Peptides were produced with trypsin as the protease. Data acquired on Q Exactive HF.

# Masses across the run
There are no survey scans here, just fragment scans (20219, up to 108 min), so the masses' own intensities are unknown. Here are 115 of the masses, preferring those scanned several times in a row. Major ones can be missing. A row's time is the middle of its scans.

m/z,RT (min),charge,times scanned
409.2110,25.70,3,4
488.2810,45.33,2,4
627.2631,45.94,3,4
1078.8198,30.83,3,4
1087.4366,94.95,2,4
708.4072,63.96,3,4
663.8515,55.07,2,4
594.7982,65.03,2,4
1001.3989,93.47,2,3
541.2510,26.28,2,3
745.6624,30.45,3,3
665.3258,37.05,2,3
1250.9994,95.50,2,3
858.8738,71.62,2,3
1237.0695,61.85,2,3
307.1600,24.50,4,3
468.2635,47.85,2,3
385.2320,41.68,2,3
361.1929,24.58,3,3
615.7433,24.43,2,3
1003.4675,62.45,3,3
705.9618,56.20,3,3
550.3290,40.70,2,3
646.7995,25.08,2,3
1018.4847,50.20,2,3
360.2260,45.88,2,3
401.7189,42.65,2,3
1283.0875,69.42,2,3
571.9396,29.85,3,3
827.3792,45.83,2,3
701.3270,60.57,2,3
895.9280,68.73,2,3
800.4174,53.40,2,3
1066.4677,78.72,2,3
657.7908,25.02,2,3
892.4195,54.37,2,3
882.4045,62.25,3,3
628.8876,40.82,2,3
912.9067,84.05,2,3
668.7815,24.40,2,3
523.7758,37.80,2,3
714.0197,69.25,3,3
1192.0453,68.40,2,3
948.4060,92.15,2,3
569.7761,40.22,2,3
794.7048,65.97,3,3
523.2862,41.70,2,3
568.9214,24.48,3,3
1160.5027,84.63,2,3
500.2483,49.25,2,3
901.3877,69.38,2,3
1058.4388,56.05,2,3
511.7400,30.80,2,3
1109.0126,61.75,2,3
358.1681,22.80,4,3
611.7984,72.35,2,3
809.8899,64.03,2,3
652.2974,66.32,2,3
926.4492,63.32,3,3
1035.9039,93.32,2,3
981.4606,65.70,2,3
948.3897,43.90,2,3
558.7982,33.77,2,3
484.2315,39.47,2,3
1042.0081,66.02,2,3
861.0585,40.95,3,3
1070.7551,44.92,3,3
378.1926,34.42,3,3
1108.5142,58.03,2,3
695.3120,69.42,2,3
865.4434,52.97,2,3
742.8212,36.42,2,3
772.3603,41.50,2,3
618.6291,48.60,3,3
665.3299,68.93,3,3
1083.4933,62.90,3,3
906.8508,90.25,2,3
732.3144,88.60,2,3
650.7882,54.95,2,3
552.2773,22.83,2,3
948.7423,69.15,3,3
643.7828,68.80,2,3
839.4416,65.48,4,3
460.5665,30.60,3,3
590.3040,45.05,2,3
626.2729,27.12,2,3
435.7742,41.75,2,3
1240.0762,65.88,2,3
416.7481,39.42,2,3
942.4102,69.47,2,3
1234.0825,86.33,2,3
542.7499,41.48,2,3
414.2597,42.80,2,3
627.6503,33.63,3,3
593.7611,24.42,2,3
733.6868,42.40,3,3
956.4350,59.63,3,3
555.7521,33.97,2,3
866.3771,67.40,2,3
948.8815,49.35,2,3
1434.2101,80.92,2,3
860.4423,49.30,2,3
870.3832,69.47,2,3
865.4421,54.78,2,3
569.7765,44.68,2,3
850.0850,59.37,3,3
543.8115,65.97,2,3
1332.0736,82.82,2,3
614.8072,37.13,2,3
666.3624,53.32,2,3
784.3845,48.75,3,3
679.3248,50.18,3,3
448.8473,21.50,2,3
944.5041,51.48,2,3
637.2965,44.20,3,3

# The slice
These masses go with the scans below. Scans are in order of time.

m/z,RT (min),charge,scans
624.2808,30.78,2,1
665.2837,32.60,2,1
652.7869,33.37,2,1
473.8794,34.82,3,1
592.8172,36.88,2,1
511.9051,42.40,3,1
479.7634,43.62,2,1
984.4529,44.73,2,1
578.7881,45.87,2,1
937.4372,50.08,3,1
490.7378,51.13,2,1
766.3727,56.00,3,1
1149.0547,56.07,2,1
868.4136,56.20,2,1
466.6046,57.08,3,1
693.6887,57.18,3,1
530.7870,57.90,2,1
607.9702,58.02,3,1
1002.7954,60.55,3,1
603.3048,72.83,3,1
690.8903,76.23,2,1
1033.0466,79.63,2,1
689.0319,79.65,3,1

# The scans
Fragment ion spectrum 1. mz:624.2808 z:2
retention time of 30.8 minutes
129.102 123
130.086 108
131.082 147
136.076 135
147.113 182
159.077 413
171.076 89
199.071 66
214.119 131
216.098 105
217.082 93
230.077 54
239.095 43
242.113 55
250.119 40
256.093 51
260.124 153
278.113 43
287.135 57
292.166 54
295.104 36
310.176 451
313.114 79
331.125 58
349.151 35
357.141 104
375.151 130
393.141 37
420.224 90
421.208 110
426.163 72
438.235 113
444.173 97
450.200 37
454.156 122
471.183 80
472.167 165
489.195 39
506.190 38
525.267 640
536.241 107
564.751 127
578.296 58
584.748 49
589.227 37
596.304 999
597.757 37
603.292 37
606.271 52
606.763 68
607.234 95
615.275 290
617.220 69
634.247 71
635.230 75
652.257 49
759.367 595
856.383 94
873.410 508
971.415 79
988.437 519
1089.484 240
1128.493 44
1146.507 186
ID: TGTDNYASQYK (confident)
Peak annotations: 129.102 y1-H2O, 130.086 y1-NH3, 131.082 a2, 136.076 immonium Y, 147.113 y1, 159.077 b2, 199.071 internal TD-H2O, 216.098 internal SQ, 217.082 internal TD, 230.077 internal DN, 242.113 b3-H2O, 250.119 internal NY-CO, 260.124 b3, 278.113 internal NY, 287.135 internal ASQ, 292.166 y2-H2O, 310.176 y2, 313.114 internal TDN-H2O, 331.125 internal TDN, 349.151 internal NYA, 357.141 b4-H2O, 375.151 b4, 393.141 internal DNY, 420.224 y3-H2O, 421.208 y3-NH3, 438.235 y3, 450.200 internal YASQ, 471.183 b5-H2O, 472.167 b5-NH3, 489.195 b5, 525.267 y4, 536.241 y9-H2O++, 564.751 y10-H2O++, 578.296 y5-H2O, 596.304 y5, 615.275 prec-H2O++, 634.247 b6-H2O, 635.230 b6-NH3, 652.257 b6, 759.367 y6, 856.383 y7-NH3, 873.410 y7, 971.415 y8-NH3, 988.437 y8, 1089.484 y9, 1128.493 y10-H2O, 1146.507 y10

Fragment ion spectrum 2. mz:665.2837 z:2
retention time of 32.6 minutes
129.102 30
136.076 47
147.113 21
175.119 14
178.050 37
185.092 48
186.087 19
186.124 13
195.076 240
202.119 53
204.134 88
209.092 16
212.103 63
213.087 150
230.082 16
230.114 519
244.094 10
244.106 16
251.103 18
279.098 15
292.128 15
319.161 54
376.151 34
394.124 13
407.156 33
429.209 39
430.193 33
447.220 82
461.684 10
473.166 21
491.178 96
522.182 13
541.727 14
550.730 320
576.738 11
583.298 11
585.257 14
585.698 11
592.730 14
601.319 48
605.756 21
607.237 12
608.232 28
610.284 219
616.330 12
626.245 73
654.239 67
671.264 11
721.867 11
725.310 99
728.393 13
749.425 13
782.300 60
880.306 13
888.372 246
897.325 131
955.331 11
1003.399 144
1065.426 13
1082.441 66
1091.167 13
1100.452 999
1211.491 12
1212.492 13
ID: TQPDYDYQDGK (confident)
Peak annotations: 129.102 y1-H2O, 136.076 immonium Y, 147.113 y1, 186.124 y2-H2O, 202.119 a2, 204.134 y2, 212.103 b2-H2O, 213.087 b2-NH3, 230.114 b2, 244.094 internal QD, 251.103 internal DY-CO, 279.098 internal DY, 292.128 internal YQ, 319.161 y3, 376.151 internal PDY, 394.124 internal DYD, 407.156 internal DYQ, 429.209 y4-H2O, 430.193 y4-NH3, 447.220 y4, 491.178 internal PDYD, 522.182 internal DYQD, 541.727 y9-H2O++, 550.730 y9++, 605.756 y10-H2O++, 610.284 y5, 654.239 internal PDYDY, 725.310 y6, 782.300 internal PDYDYQ, 888.372 y7, 1003.399 y8, 1082.441 y9-H2O, 1100.452 y9, 1211.491 y10-NH3, 1212.492 y10-NH3 isotope

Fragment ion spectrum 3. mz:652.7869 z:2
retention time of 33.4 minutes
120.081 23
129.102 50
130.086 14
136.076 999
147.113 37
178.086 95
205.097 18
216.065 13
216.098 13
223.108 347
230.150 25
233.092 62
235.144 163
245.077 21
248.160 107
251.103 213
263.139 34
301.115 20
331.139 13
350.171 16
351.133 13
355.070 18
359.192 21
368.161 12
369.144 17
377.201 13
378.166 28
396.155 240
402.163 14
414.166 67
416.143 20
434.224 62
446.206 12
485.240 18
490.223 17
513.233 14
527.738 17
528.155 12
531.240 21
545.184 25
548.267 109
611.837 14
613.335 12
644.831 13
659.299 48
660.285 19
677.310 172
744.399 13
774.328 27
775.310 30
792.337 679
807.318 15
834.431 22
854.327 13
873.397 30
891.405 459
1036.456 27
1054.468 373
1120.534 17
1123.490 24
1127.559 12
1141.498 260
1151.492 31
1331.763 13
ID: YSYVDENGETK (confident)
Peak annotations: 129.102 y1-H2O, 130.086 y1-NH3, 136.076 immonium Y, 147.113 y1, 223.108 a2, 230.150 y2-H2O, 233.092 b2-H2O, 235.144 internal YV-CO, 245.077 internal DE, 248.160 y2, 251.103 b2, 263.139 internal YV, 301.115 internal ENG, 350.171 internal SYV, 359.192 y3-H2O, 377.201 y3, 378.166 internal YVD, 396.155 b3-H2O, 402.163 internal NGET, 414.166 b3, 416.143 internal DENG, 434.224 y4, 446.206 y8++, 485.240 a4, 513.233 b4, 527.738 y9++, 531.240 y5-NH3, 548.267 y5, 659.299 y6-H2O, 660.285 y6-NH3, 677.310 y6, 774.328 y7-H2O, 775.310 y7-NH3, 792.337 y7, 854.327 b7-NH3, 873.397 y8-H2O, 891.405 y8, 1036.456 y9-H2O, 1054.468 y9, 1123.490 y10-H2O, 1141.498 y10

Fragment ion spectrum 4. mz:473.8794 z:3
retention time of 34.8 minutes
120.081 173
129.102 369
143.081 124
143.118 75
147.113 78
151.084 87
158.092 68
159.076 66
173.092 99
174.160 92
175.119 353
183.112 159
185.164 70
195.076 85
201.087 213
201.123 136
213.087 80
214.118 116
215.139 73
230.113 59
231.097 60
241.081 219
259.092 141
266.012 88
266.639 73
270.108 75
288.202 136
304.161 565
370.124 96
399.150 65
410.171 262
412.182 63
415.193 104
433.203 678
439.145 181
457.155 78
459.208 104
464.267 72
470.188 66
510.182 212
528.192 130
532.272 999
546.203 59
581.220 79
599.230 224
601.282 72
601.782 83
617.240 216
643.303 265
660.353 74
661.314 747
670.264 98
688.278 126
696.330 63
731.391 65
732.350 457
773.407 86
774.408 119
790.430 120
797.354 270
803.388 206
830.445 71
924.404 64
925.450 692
ID: EEESAAAAEVEER (confident)
Peak annotations: 143.081 internal AA, 158.092 y1-NH3, 159.076 internal SA, 173.092 internal AE-CO, 175.119 y1, 201.087 internal AE, 214.118 internal AAA, 230.113 internal SAA, 231.097 a2, 241.081 b2-H2O, 259.092 b2, 266.639 y4++, 304.161 y2, 370.124 b3-H2O, 415.193 y3-H2O, 433.203 y3, 457.155 b4-H2O, 528.192 b5-H2O, 532.272 y4, 546.203 b5, 599.230 b6-H2O, 617.240 b6, 643.303 y5-H2O, 661.314 y5, 670.264 b7-H2O, 688.278 b7, 732.350 y6, 803.388 y7

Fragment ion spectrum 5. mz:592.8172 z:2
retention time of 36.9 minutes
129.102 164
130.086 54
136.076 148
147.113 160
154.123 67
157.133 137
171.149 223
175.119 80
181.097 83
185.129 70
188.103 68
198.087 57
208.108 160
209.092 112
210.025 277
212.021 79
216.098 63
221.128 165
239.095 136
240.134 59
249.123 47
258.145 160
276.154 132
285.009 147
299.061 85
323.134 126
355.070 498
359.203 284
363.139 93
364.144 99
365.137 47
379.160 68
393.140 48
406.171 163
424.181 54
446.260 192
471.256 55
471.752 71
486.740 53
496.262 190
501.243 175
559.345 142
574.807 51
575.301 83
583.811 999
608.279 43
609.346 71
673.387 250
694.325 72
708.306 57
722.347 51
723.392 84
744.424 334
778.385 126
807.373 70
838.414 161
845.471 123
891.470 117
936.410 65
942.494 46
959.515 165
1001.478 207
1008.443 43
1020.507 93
ID: QPNTANLGLEK (confident)
Peak annotations: 129.102 y1-H2O, 130.086 y1-NH3, 147.113 y1, 188.103 internal NT-CO, 198.087 internal NT-H2O, 208.108 b2-H2O, 209.092 b2-NH3, 216.098 internal NT, 258.145 y2-H2O, 276.154 y2, 323.134 b3-NH3, 424.181 b4-NH3, 446.260 y4, 471.256 y9-H2O++, 471.752 y9-NH3++, 559.345 y5, 583.811 prec-H2O++, 608.279 b6-H2O, 673.387 y6, 722.347 b7-NH3, 744.424 y7, 778.385 b8-H2O, 845.471 y8, 891.470 b9-H2O, 942.494 y9-NH3, 959.515 y9, 1020.507 b10-H2O

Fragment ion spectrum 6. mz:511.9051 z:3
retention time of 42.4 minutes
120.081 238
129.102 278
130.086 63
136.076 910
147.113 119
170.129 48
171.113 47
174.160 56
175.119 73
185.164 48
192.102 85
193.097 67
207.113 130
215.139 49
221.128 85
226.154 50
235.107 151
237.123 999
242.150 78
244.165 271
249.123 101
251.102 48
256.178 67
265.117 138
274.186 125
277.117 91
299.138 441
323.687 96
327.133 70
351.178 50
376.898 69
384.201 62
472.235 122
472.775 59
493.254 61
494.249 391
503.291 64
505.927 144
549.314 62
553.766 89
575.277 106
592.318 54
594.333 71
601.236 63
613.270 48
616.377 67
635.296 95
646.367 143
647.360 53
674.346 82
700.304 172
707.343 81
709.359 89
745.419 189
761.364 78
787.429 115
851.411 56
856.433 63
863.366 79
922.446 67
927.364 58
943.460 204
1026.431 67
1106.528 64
ID: TYYYSFDHNVPK (confident)
Peak annotations: 120.081 immonium F, 129.102 y1-H2O, 130.086 y1-NH3, 136.076 immonium Y, 147.113 y1, 207.113 internal SF-CO, 226.154 y2-H2O, 235.107 internal SF, 237.123 a2, 244.165 y2, 251.102 internal YS, 265.117 b2, 299.138 internal YY-CO, 327.133 internal YY, 351.178 internal HNV, 472.235 y8++, 553.766 y9++, 594.333 y5, 635.296 y10++, 709.359 y6, 856.433 y7, 943.460 y8, 1106.528 y9

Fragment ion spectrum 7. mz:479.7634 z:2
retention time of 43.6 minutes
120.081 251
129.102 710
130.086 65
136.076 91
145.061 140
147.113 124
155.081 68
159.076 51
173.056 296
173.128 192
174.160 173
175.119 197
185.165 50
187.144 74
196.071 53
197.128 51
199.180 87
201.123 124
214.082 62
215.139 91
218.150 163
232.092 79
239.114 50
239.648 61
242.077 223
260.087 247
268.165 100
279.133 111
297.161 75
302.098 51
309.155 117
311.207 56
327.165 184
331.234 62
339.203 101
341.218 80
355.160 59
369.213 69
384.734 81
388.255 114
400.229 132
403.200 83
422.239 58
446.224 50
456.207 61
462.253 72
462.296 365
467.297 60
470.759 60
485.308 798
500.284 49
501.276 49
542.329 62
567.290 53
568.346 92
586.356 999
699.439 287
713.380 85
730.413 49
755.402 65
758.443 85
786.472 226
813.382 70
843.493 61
ID: N(deam)GSITPGLAK (confident)
Peak annotations: 129.102 y1-H2O, 130.086 y1-NH3, 145.061 a2, 147.113 y1, 155.081 internal PG, 173.056 b2, 187.144 internal IT-CO, 197.128 internal IT-H2O, 201.123 y2-NH3, 215.139 internal IT, 218.150 y2, 232.092 a3, 242.077 b3-H2O, 260.087 b3, 268.165 internal PGL, 331.234 y3, 339.203 internal PGLA, 341.218 y7-H2O++, 355.160 b4-H2O, 369.213 internal ITPG, 384.734 y8-H2O++, 388.255 y4, 456.207 b5-H2O, 470.759 prec-H2O++, 485.308 y5, 568.346 y6-H2O, 586.356 y6, 699.439 y7, 786.472 y8, 843.493 y9

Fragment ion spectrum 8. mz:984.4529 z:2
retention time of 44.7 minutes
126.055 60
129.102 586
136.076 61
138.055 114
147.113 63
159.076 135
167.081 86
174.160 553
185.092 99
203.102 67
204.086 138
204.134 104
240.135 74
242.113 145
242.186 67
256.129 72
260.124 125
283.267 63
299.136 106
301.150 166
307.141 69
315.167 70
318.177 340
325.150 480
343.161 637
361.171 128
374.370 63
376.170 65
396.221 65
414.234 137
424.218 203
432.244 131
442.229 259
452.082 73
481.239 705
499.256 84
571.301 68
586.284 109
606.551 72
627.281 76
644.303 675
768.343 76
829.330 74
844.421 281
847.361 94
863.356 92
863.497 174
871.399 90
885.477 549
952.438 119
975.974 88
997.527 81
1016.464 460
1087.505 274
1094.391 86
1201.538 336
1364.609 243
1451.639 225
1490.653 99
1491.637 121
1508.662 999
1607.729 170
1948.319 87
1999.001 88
ID: SATTVGSYNAGDTVYYNGK (confident)
Peak annotations: 129.102 y1-H2O, 136.076 immonium Y, 147.113 y1, 159.076 b2, 185.092 internal TT-H2O, 203.102 internal TT, 204.134 y2, 242.113 b3-H2O, 260.124 b3, 301.150 y3-NH3, 318.177 y3, 343.161 b4-H2O, 361.171 b4, 442.229 b5-H2O, 481.239 y4, 586.284 b7-H2O, 627.281 y5-NH3, 644.303 y5, 844.421 y7, 952.438 b10, 1016.464 y9, 1087.505 y10, 1201.538 y11, 1364.609 y12, 1451.639 y13, 1490.653 y14-H2O, 1491.637 y14-NH3, 1508.662 y14, 1607.729 y15

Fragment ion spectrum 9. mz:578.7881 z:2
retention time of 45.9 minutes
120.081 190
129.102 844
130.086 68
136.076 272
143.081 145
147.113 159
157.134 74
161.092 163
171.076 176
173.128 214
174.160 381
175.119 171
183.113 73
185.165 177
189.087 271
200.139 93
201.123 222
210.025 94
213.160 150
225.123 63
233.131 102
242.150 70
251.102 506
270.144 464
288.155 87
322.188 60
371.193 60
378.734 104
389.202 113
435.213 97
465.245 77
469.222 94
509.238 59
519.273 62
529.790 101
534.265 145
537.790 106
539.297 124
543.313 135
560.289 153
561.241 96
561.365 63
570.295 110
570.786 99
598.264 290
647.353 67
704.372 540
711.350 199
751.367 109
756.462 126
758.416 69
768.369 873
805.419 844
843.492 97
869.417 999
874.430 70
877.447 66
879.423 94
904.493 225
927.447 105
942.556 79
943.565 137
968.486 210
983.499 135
ID: STVTGLEM(ox)FR (confident)
Peak annotations: 120.081 immonium F, 161.092 a2, 171.076 b2-H2O, 175.119 y1, 189.087 b2, 270.144 b3-H2O, 288.155 b3, 322.188 y2, 371.193 b4-H2O, 389.202 b4, 435.213 y7++, 469.222 y3, 534.265 y4-CH4SO, 598.264 y4, 647.353 y5-CH4SO, 704.372 y6-CH4SO, 711.350 y5, 768.369 y6, 805.419 y7-CH4SO, 869.417 y7, 904.493 y8-CH4SO, 968.486 y8

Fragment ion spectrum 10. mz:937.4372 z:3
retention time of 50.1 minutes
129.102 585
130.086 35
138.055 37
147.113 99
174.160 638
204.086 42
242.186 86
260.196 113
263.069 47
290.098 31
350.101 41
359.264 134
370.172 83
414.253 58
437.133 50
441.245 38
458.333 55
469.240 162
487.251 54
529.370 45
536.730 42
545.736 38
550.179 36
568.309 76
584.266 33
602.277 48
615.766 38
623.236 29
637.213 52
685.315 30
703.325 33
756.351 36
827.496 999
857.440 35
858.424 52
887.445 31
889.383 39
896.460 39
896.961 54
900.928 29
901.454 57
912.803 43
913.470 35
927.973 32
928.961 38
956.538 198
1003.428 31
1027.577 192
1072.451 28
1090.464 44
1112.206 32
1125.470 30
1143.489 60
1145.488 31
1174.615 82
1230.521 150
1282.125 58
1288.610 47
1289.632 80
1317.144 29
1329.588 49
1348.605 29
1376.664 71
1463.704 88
ID: ATGTGVDTADNSASVSSDM(ox)AEPSNAVVLK (confident)
Peak annotations: 129.102 y1-H2O, 130.086 y1-NH3, 147.113 y1, 242.186 y2-H2O, 260.196 y2, 263.069 internal DM(ox), 290.098 internal SSD, 350.101 internal SDM(ox), 359.264 y3, 370.172 b5-H2O, 414.253 y8++, 437.133 internal SSDM(ox), 458.333 y4, 469.240 b6-H2O, 487.251 b6, 529.370 y5, 568.309 internal PSNAVV, 584.266 b7-H2O, 602.277 b7, 685.315 b8-H2O, 703.325 b8, 756.351 b9-H2O, 827.496 y8, 889.383 b10, 956.538 y9, 1003.428 b11, 1027.577 y10, 1072.451 b12-H2O, 1090.464 b12, 1143.489 b13-H2O, 1174.615 y11, 1230.521 b14-H2O, 1289.632 y12, 1329.588 b15-H2O, 1376.664 y13, 1463.704 y14

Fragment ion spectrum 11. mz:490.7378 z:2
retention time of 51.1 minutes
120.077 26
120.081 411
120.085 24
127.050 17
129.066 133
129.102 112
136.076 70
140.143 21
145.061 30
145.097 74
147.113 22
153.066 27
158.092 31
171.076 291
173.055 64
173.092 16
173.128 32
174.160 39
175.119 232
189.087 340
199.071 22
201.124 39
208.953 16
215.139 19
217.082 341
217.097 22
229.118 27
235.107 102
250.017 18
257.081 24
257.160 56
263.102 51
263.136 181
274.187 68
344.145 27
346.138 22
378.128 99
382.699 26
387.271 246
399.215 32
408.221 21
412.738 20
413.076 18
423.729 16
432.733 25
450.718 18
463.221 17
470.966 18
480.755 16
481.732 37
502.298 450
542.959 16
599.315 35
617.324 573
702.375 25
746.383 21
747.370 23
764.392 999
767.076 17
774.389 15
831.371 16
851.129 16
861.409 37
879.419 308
ID: TDFDDIVR (confident)
Peak annotations: 120.081 immonium F, 158.092 y1-NH3, 175.119 y1, 189.087 a2, 199.071 b2-H2O, 201.124 internal DI-CO, 217.082 b2, 229.118 internal DI, 235.107 internal DF-CO, 257.160 y2-NH3, 263.102 internal DF, 274.187 y2, 344.145 internal DDI, 346.138 b3-H2O, 378.128 internal DFD, 382.699 y6++, 387.271 y3, 481.732 prec-H2O++, 502.298 y4, 599.315 y5-H2O, 617.324 y5, 746.383 y6-H2O, 747.370 y6-NH3, 764.392 y6, 861.409 y7-H2O, 879.419 y7

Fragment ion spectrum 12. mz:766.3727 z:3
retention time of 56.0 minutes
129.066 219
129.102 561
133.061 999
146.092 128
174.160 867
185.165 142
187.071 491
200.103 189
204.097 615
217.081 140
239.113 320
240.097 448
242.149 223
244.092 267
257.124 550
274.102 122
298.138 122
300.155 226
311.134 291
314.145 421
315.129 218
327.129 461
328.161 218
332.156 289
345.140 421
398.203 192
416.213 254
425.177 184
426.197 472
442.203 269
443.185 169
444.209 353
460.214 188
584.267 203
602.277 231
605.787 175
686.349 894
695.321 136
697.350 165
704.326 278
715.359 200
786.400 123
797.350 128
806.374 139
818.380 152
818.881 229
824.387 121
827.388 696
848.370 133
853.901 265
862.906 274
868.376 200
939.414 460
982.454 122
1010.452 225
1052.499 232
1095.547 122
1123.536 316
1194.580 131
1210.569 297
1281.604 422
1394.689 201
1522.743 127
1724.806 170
ID: AGDTVSAIAADHNTTIDAIQQAN (confident)
Peak annotations: 129.066 b2, 133.061 y1, 187.071 y2-NH3, 200.103 internal QA, 204.097 y2, 217.081 internal DT, 242.149 internal IQ, 244.092 b3, 257.124 internal QQ, 274.102 internal GDT, 300.155 internal IDA, 314.145 y3-H2O, 315.129 y3-NH3, 327.129 b4-H2O, 328.161 internal QQA, 332.156 y3, 345.140 b4, 416.213 a5, 426.197 b5-H2O, 442.203 y4-H2O, 443.185 y4-NH3, 444.209 b5, 460.214 y4, 584.267 b7-H2O, 602.277 b7, 697.350 b8-H2O, 704.326 b15-H2O++, 715.359 b8, 786.400 b9, 818.380 b17-H2O++, 818.881 b17-NH3++, 827.388 b17++, 853.901 b18-H2O++, 862.906 b18++, 1724.806 b18

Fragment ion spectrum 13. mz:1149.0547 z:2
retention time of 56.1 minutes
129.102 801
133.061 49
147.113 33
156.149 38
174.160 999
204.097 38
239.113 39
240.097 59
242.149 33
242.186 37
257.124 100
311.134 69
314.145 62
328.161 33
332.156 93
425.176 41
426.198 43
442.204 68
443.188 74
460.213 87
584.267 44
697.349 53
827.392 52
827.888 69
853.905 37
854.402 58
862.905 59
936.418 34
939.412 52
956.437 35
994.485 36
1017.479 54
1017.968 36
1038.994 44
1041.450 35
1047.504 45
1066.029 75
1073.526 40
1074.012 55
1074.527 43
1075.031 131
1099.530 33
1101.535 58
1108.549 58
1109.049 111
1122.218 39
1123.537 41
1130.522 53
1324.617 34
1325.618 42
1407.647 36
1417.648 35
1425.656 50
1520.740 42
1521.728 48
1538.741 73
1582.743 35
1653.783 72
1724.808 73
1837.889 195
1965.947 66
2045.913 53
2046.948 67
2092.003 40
Same neutral mass as scan 12, at another charge and at about the same time. The peaks in common include scan 12's b17++, b18, b18++, y1, y2, y3 and y4.
ID: AGDTVSAIAADHNTTIDAIQQAN (confident)
Peak annotations: 133.061 y1, 204.097 y2, 314.145 y3-H2O, 328.161 internal QQA, 332.156 y3, 426.198 b5-H2O, 442.204 y4-H2O, 443.188 y4-NH3, 460.213 y4, 584.267 b7-H2O, 697.349 b8-H2O, 827.392 b17++, 827.888 b17++ isotope, 853.905 b18-H2O++, 854.402 b18-H2O++ isotope, 862.905 b18++, 1038.994 b21-NH3++, 1047.504 b21++, 1074.012 b22-H2O++, 1324.617 b14, 1325.618 b14 isotope, 1407.647 b15-H2O, 1425.656 b15, 1520.740 b16-H2O, 1538.741 b16, 1582.743 y15, 1724.808 b18, 1837.889 b19, 1965.947 b20

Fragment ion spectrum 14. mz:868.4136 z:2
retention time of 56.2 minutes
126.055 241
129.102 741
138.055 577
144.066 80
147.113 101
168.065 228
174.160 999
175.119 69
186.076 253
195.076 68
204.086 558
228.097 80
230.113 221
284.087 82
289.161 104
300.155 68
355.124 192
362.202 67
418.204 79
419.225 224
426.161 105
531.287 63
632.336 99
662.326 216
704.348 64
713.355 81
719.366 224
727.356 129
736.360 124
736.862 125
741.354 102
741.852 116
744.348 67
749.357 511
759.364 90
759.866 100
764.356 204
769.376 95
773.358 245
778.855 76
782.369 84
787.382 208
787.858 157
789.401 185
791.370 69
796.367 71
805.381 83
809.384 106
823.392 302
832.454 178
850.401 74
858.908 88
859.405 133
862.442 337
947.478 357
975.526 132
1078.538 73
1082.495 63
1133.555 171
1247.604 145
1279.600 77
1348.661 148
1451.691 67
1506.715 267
ID: TQGTTNWDLSTLENR (confident)
Peak annotations: 175.119 y1, 230.113 b2, 289.161 y2, 418.204 y3, 531.287 y4, 632.336 y5, 719.366 y6, 809.384 y14-NH3++, 832.454 y7, 859.405 prec-H2O++, 947.478 y8, 1133.555 y9, 1247.604 y10, 1506.715 y13

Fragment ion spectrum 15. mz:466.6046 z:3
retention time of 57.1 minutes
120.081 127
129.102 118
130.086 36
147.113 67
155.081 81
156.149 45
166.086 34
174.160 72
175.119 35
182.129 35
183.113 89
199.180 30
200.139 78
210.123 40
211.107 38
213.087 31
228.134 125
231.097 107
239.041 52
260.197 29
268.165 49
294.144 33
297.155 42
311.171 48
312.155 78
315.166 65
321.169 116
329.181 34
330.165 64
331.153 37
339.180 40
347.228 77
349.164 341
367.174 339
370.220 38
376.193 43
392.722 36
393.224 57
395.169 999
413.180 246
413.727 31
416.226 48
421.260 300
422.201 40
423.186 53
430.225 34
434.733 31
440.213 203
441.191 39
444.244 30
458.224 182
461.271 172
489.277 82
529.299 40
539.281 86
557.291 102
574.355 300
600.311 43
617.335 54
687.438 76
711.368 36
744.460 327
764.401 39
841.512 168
ID: QVTEVPGIINSLK (confident)
Peak annotations: 129.102 y1-H2O, 130.086 y1-NH3, 147.113 y1, 155.081 internal PG, 200.139 a2, 210.123 b2-H2O, 211.107 b2-NH3, 213.087 internal TE-H2O, 228.134 b2, 231.097 internal TE, 260.197 y2, 268.165 internal PGI, 297.155 internal INS-H2O, 311.171 b3-H2O, 312.155 b3-NH3, 315.166 internal INS, 329.181 b3, 330.165 internal VTE, 347.228 y3, 421.260 y8++, 430.225 a4, 440.213 b4-H2O, 444.244 y4-NH3, 458.224 b4, 461.271 y4, 529.299 a5, 539.281 b5-H2O, 557.291 b5, 574.355 y5, 687.438 y6, 711.368 b7, 744.460 y7, 841.512 y8

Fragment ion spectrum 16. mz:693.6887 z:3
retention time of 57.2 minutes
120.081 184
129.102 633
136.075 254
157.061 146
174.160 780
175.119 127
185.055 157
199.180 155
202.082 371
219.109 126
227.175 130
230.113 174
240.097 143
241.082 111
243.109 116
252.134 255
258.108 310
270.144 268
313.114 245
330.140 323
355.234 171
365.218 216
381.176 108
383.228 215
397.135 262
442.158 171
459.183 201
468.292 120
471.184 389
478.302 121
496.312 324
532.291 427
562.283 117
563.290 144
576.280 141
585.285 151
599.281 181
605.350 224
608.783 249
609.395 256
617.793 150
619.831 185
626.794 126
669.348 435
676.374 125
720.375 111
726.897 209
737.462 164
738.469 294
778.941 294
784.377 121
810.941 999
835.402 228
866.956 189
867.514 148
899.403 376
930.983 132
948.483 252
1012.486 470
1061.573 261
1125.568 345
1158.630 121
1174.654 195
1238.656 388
ID: SNQEPATILLIDDHPM(ox)LR (confident)
Peak annotations: 175.119 y1, 185.055 b2-NH3, 202.082 b2, 252.134 internal PAT-H2O, 270.144 internal PAT, 313.114 b3-NH3, 330.140 b3, 383.228 internal PATI, 442.158 b4-NH3, 459.183 b4, 468.292 y4-CH4SO, 496.312 internal PATIL, 532.291 y4, 563.290 y9++, 605.350 y5-CH4SO, 609.395 internal PATILL, 619.831 y10++, 669.348 y5, 676.374 y11++, 720.375 y6-CH4SO, 726.897 y12++, 778.941 y14-CH4SO++, 784.377 y6, 810.941 y14++, 835.402 y7-CH4SO, 866.956 y15-NH3++, 899.403 y7, 930.983 y16-NH3++, 948.483 y8-CH4SO, 1012.486 y8, 1061.573 y9-CH4SO, 1125.568 y9, 1174.654 y10-CH4SO, 1238.656 y10

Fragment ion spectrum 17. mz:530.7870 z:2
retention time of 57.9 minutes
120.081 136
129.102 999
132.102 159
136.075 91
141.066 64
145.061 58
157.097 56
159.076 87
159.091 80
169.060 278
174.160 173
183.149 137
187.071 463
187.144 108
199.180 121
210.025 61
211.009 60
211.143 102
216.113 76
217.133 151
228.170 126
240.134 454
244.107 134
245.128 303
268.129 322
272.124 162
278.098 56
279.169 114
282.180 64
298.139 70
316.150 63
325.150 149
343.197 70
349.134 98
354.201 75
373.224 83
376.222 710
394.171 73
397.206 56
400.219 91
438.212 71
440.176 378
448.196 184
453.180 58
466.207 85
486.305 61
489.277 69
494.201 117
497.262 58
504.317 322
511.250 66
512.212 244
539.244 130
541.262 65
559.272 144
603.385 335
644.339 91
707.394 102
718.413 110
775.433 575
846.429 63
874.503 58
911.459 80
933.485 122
ID: EGVGDVKPFL (confident)
Peak annotations: 120.081 immonium F, 129.102 internal GV-CO, 132.102 y1, 157.097 internal GV, 159.076 a2, 169.060 b2-H2O, 187.071 b2, 217.133 internal PF-CO, 228.170 internal VK, 245.128 internal PF, 268.129 b3-H2O, 272.124 internal VGD, 279.169 y2, 325.150 b4-H2O, 343.197 internal DVK, 373.224 internal KPF, 376.222 y3, 400.219 internal GDVK, 440.176 b5-H2O, 486.305 y4-H2O, 504.317 y4, 539.244 b6-H2O, 603.385 y5, 718.413 y6, 775.433 y7, 874.503 y8, 911.459 b9-H2O

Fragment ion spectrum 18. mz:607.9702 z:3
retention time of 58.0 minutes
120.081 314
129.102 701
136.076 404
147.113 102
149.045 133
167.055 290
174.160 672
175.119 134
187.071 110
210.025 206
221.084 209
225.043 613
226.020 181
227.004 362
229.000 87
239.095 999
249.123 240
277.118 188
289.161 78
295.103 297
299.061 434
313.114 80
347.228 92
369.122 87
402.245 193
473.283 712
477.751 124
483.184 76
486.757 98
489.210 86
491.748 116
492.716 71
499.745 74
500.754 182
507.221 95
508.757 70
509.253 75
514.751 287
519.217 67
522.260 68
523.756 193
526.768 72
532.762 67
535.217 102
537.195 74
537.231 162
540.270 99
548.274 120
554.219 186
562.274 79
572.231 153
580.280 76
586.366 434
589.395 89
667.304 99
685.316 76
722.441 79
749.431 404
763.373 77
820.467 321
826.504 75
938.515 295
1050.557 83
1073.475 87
ID: EGGEQAISTEAYIALNR (confident)
Peak annotations: 136.076 immonium Y, 175.119 y1, 187.071 b2, 289.161 y2, 402.245 y3, 473.283 y4, 483.184 b5-H2O, 554.219 b6-H2O, 572.231 b6, 586.366 y5, 667.304 b7-H2O, 685.316 b7, 749.431 y6, 820.467 y7, 1050.557 y9, 1073.475 b11

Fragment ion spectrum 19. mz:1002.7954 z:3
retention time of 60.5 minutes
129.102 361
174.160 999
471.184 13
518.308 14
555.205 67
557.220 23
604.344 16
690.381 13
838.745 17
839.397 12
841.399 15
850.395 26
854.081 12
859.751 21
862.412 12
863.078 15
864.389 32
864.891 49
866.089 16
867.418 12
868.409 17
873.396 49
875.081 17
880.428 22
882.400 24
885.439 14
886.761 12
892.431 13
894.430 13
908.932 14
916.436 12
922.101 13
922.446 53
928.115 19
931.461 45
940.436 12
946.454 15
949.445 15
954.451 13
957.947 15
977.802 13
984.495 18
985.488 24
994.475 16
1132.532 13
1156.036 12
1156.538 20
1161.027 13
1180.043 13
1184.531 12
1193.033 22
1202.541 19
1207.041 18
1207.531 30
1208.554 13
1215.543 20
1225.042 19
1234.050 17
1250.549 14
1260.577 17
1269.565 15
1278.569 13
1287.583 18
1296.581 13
ID: unidentified

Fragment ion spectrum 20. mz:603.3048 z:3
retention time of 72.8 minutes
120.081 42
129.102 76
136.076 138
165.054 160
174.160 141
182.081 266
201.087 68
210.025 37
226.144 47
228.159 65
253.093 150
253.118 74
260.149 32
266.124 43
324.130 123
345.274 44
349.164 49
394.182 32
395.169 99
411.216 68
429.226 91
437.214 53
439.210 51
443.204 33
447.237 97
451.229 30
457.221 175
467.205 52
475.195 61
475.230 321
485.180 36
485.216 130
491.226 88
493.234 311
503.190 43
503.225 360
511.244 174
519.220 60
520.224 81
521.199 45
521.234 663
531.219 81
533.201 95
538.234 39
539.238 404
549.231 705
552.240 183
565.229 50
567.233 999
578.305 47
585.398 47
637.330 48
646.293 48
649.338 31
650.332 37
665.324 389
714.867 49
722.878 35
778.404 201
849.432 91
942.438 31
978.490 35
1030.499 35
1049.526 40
ID: DHALDLLAEAIHQQAY (confident)
Peak annotations: 136.076 immonium Y, 182.081 y1, 253.093 b2, 253.118 y2, 324.130 b3, 394.182 internal HQQ, 437.214 b4, 451.229 internal EAIH, 491.226 y4-H2O, 552.240 b5, 637.330 a6, 646.293 y5, 650.332 b12++, 665.324 b6, 778.404 b7, 942.438 y8-NH3, 978.490 b9, 1030.499 y9, 1049.526 b10

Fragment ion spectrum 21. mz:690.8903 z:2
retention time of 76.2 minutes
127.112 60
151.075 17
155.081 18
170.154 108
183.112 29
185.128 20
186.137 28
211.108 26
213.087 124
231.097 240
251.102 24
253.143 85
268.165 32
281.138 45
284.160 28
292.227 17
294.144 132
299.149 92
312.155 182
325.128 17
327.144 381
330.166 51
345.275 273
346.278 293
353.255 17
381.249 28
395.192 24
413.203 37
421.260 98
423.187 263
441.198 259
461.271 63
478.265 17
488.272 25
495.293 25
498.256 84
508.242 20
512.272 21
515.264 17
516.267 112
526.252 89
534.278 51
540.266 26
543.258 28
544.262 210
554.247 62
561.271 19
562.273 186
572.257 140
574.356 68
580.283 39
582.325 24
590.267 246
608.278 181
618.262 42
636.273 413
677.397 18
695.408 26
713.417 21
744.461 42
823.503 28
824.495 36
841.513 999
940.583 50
Against scan 15, the neutral mass is about 17.03 Da lighter. Recurring here: scan 15's y4, y5, y7, y8 and y8++. Shifted by that mass: scan 15's b2 to 211.108, b3 to 312.155, b4 to 441.198, b5 to 540.266.
ID: (pyro)-QVTEVPGIINSLK (confident)
Peak annotations: 183.112 a2, 211.108 b2, 268.165 internal PGI, 284.160 a3, 294.144 b3-H2O, 312.155 b3, 330.166 internal VTE, 381.249 internal PGII, 413.203 a4, 421.260 y8++, 423.187 b4-H2O, 441.198 b4, 461.271 y4, 495.293 internal PGIIN, 512.272 a5, 540.266 b5, 574.356 y5, 582.325 internal PGIINS, 744.461 y7, 823.503 y8-H2O, 824.495 y8-NH3, 841.513 y8, 940.583 y9

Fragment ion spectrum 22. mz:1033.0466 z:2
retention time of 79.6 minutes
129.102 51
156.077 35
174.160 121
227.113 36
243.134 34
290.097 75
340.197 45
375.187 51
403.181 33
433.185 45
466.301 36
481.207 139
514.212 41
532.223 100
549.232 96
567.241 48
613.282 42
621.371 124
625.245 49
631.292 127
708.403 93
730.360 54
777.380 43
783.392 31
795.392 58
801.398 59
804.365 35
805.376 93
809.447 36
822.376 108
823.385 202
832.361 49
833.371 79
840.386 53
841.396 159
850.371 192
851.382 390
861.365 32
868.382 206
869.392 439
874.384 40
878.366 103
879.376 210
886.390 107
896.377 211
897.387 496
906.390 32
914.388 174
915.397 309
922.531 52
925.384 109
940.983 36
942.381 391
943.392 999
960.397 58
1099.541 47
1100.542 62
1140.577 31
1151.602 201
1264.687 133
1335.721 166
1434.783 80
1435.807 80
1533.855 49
ID: SSDIEVVAINDLTSPALLAH (confident)
Peak annotations: 156.077 y1, 227.113 y2, 290.097 b3, 340.197 y3, 375.187 a4, 403.181 b4, 466.301 internal PALLA, 514.212 b5-H2O, 532.223 b5, 613.282 b6-H2O, 621.371 y6, 631.292 b6, 708.403 y7, 730.360 b7, 783.392 b8-H2O, 801.398 b8, 809.447 y8, 922.531 y9, 1151.602 y11, 1264.687 y12, 1335.721 y13, 1434.783 y14, 1533.855 y15

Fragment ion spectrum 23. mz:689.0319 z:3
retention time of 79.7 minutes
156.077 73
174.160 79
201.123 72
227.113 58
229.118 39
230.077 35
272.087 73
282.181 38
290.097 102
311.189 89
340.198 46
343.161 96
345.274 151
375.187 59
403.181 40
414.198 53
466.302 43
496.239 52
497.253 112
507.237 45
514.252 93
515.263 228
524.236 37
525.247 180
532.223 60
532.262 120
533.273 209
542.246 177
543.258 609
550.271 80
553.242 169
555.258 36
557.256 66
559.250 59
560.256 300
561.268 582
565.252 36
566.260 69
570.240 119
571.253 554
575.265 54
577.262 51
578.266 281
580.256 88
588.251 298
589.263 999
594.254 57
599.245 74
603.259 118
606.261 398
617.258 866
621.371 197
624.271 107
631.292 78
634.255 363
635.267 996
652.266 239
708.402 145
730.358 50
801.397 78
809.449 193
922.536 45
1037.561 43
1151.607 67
The same neutral mass as scan 22, at another charge and at about the same time. The peaks in common include scan 22's y1, y2, y3, y6, y7, y8, y9 and y11.
ID: SSDIEVVAINDLTSPALLAH (probable)
Peak annotations: 156.077 y1, 227.113 y2, 272.087 b3-H2O, 290.097 b3, 311.189 y6++, 340.198 y3, 375.187 a4, 403.181 b4, 532.223 b5, 621.371 y6, 631.292 b6, 708.402 y7, 730.358 b7, 801.397 b8, 809.449 y8, 922.536 y9, 1037.561 y10, 1151.607 y11

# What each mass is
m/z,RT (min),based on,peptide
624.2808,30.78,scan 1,TGTDNYASQYK
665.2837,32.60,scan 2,TQPDYDYQDGK
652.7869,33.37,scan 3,YSYVDENGETK
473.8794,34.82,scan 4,EEESAAAAEVEER
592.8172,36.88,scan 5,QPNTANLGLEK
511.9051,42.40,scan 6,TYYYSFDHNVPK
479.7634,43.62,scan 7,N(deam)GSITPGLAK
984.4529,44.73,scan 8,SATTVGSYNAGDTVYYNGK
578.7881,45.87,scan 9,STVTGLEM(ox)FR
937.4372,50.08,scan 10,ATGTGVDTADNSASVSSDM(ox)AEPSNAVVLK
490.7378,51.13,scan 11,TDFDDIVR
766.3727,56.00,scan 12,AGDTVSAIAADHNTTIDAIQQAN
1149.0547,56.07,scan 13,AGDTVSAIAADHNTTIDAIQQAN
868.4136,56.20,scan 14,TQGTTNWDLSTLENR
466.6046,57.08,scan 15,QVTEVPGIINSLK
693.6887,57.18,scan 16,SNQEPATILLIDDHPM(ox)LR
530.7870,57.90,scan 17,EGVGDVKPFL
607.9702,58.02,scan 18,EGGEQAISTEAYIALNR
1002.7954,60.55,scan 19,no label
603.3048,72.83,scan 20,DHALDLLAEAIHQQAY
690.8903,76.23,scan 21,(pyro)-QVTEVPGIINSLK
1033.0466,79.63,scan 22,SSDIEVVAINDLTSPALLAH
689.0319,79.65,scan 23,SSDIEVVAINDLTSPALLAH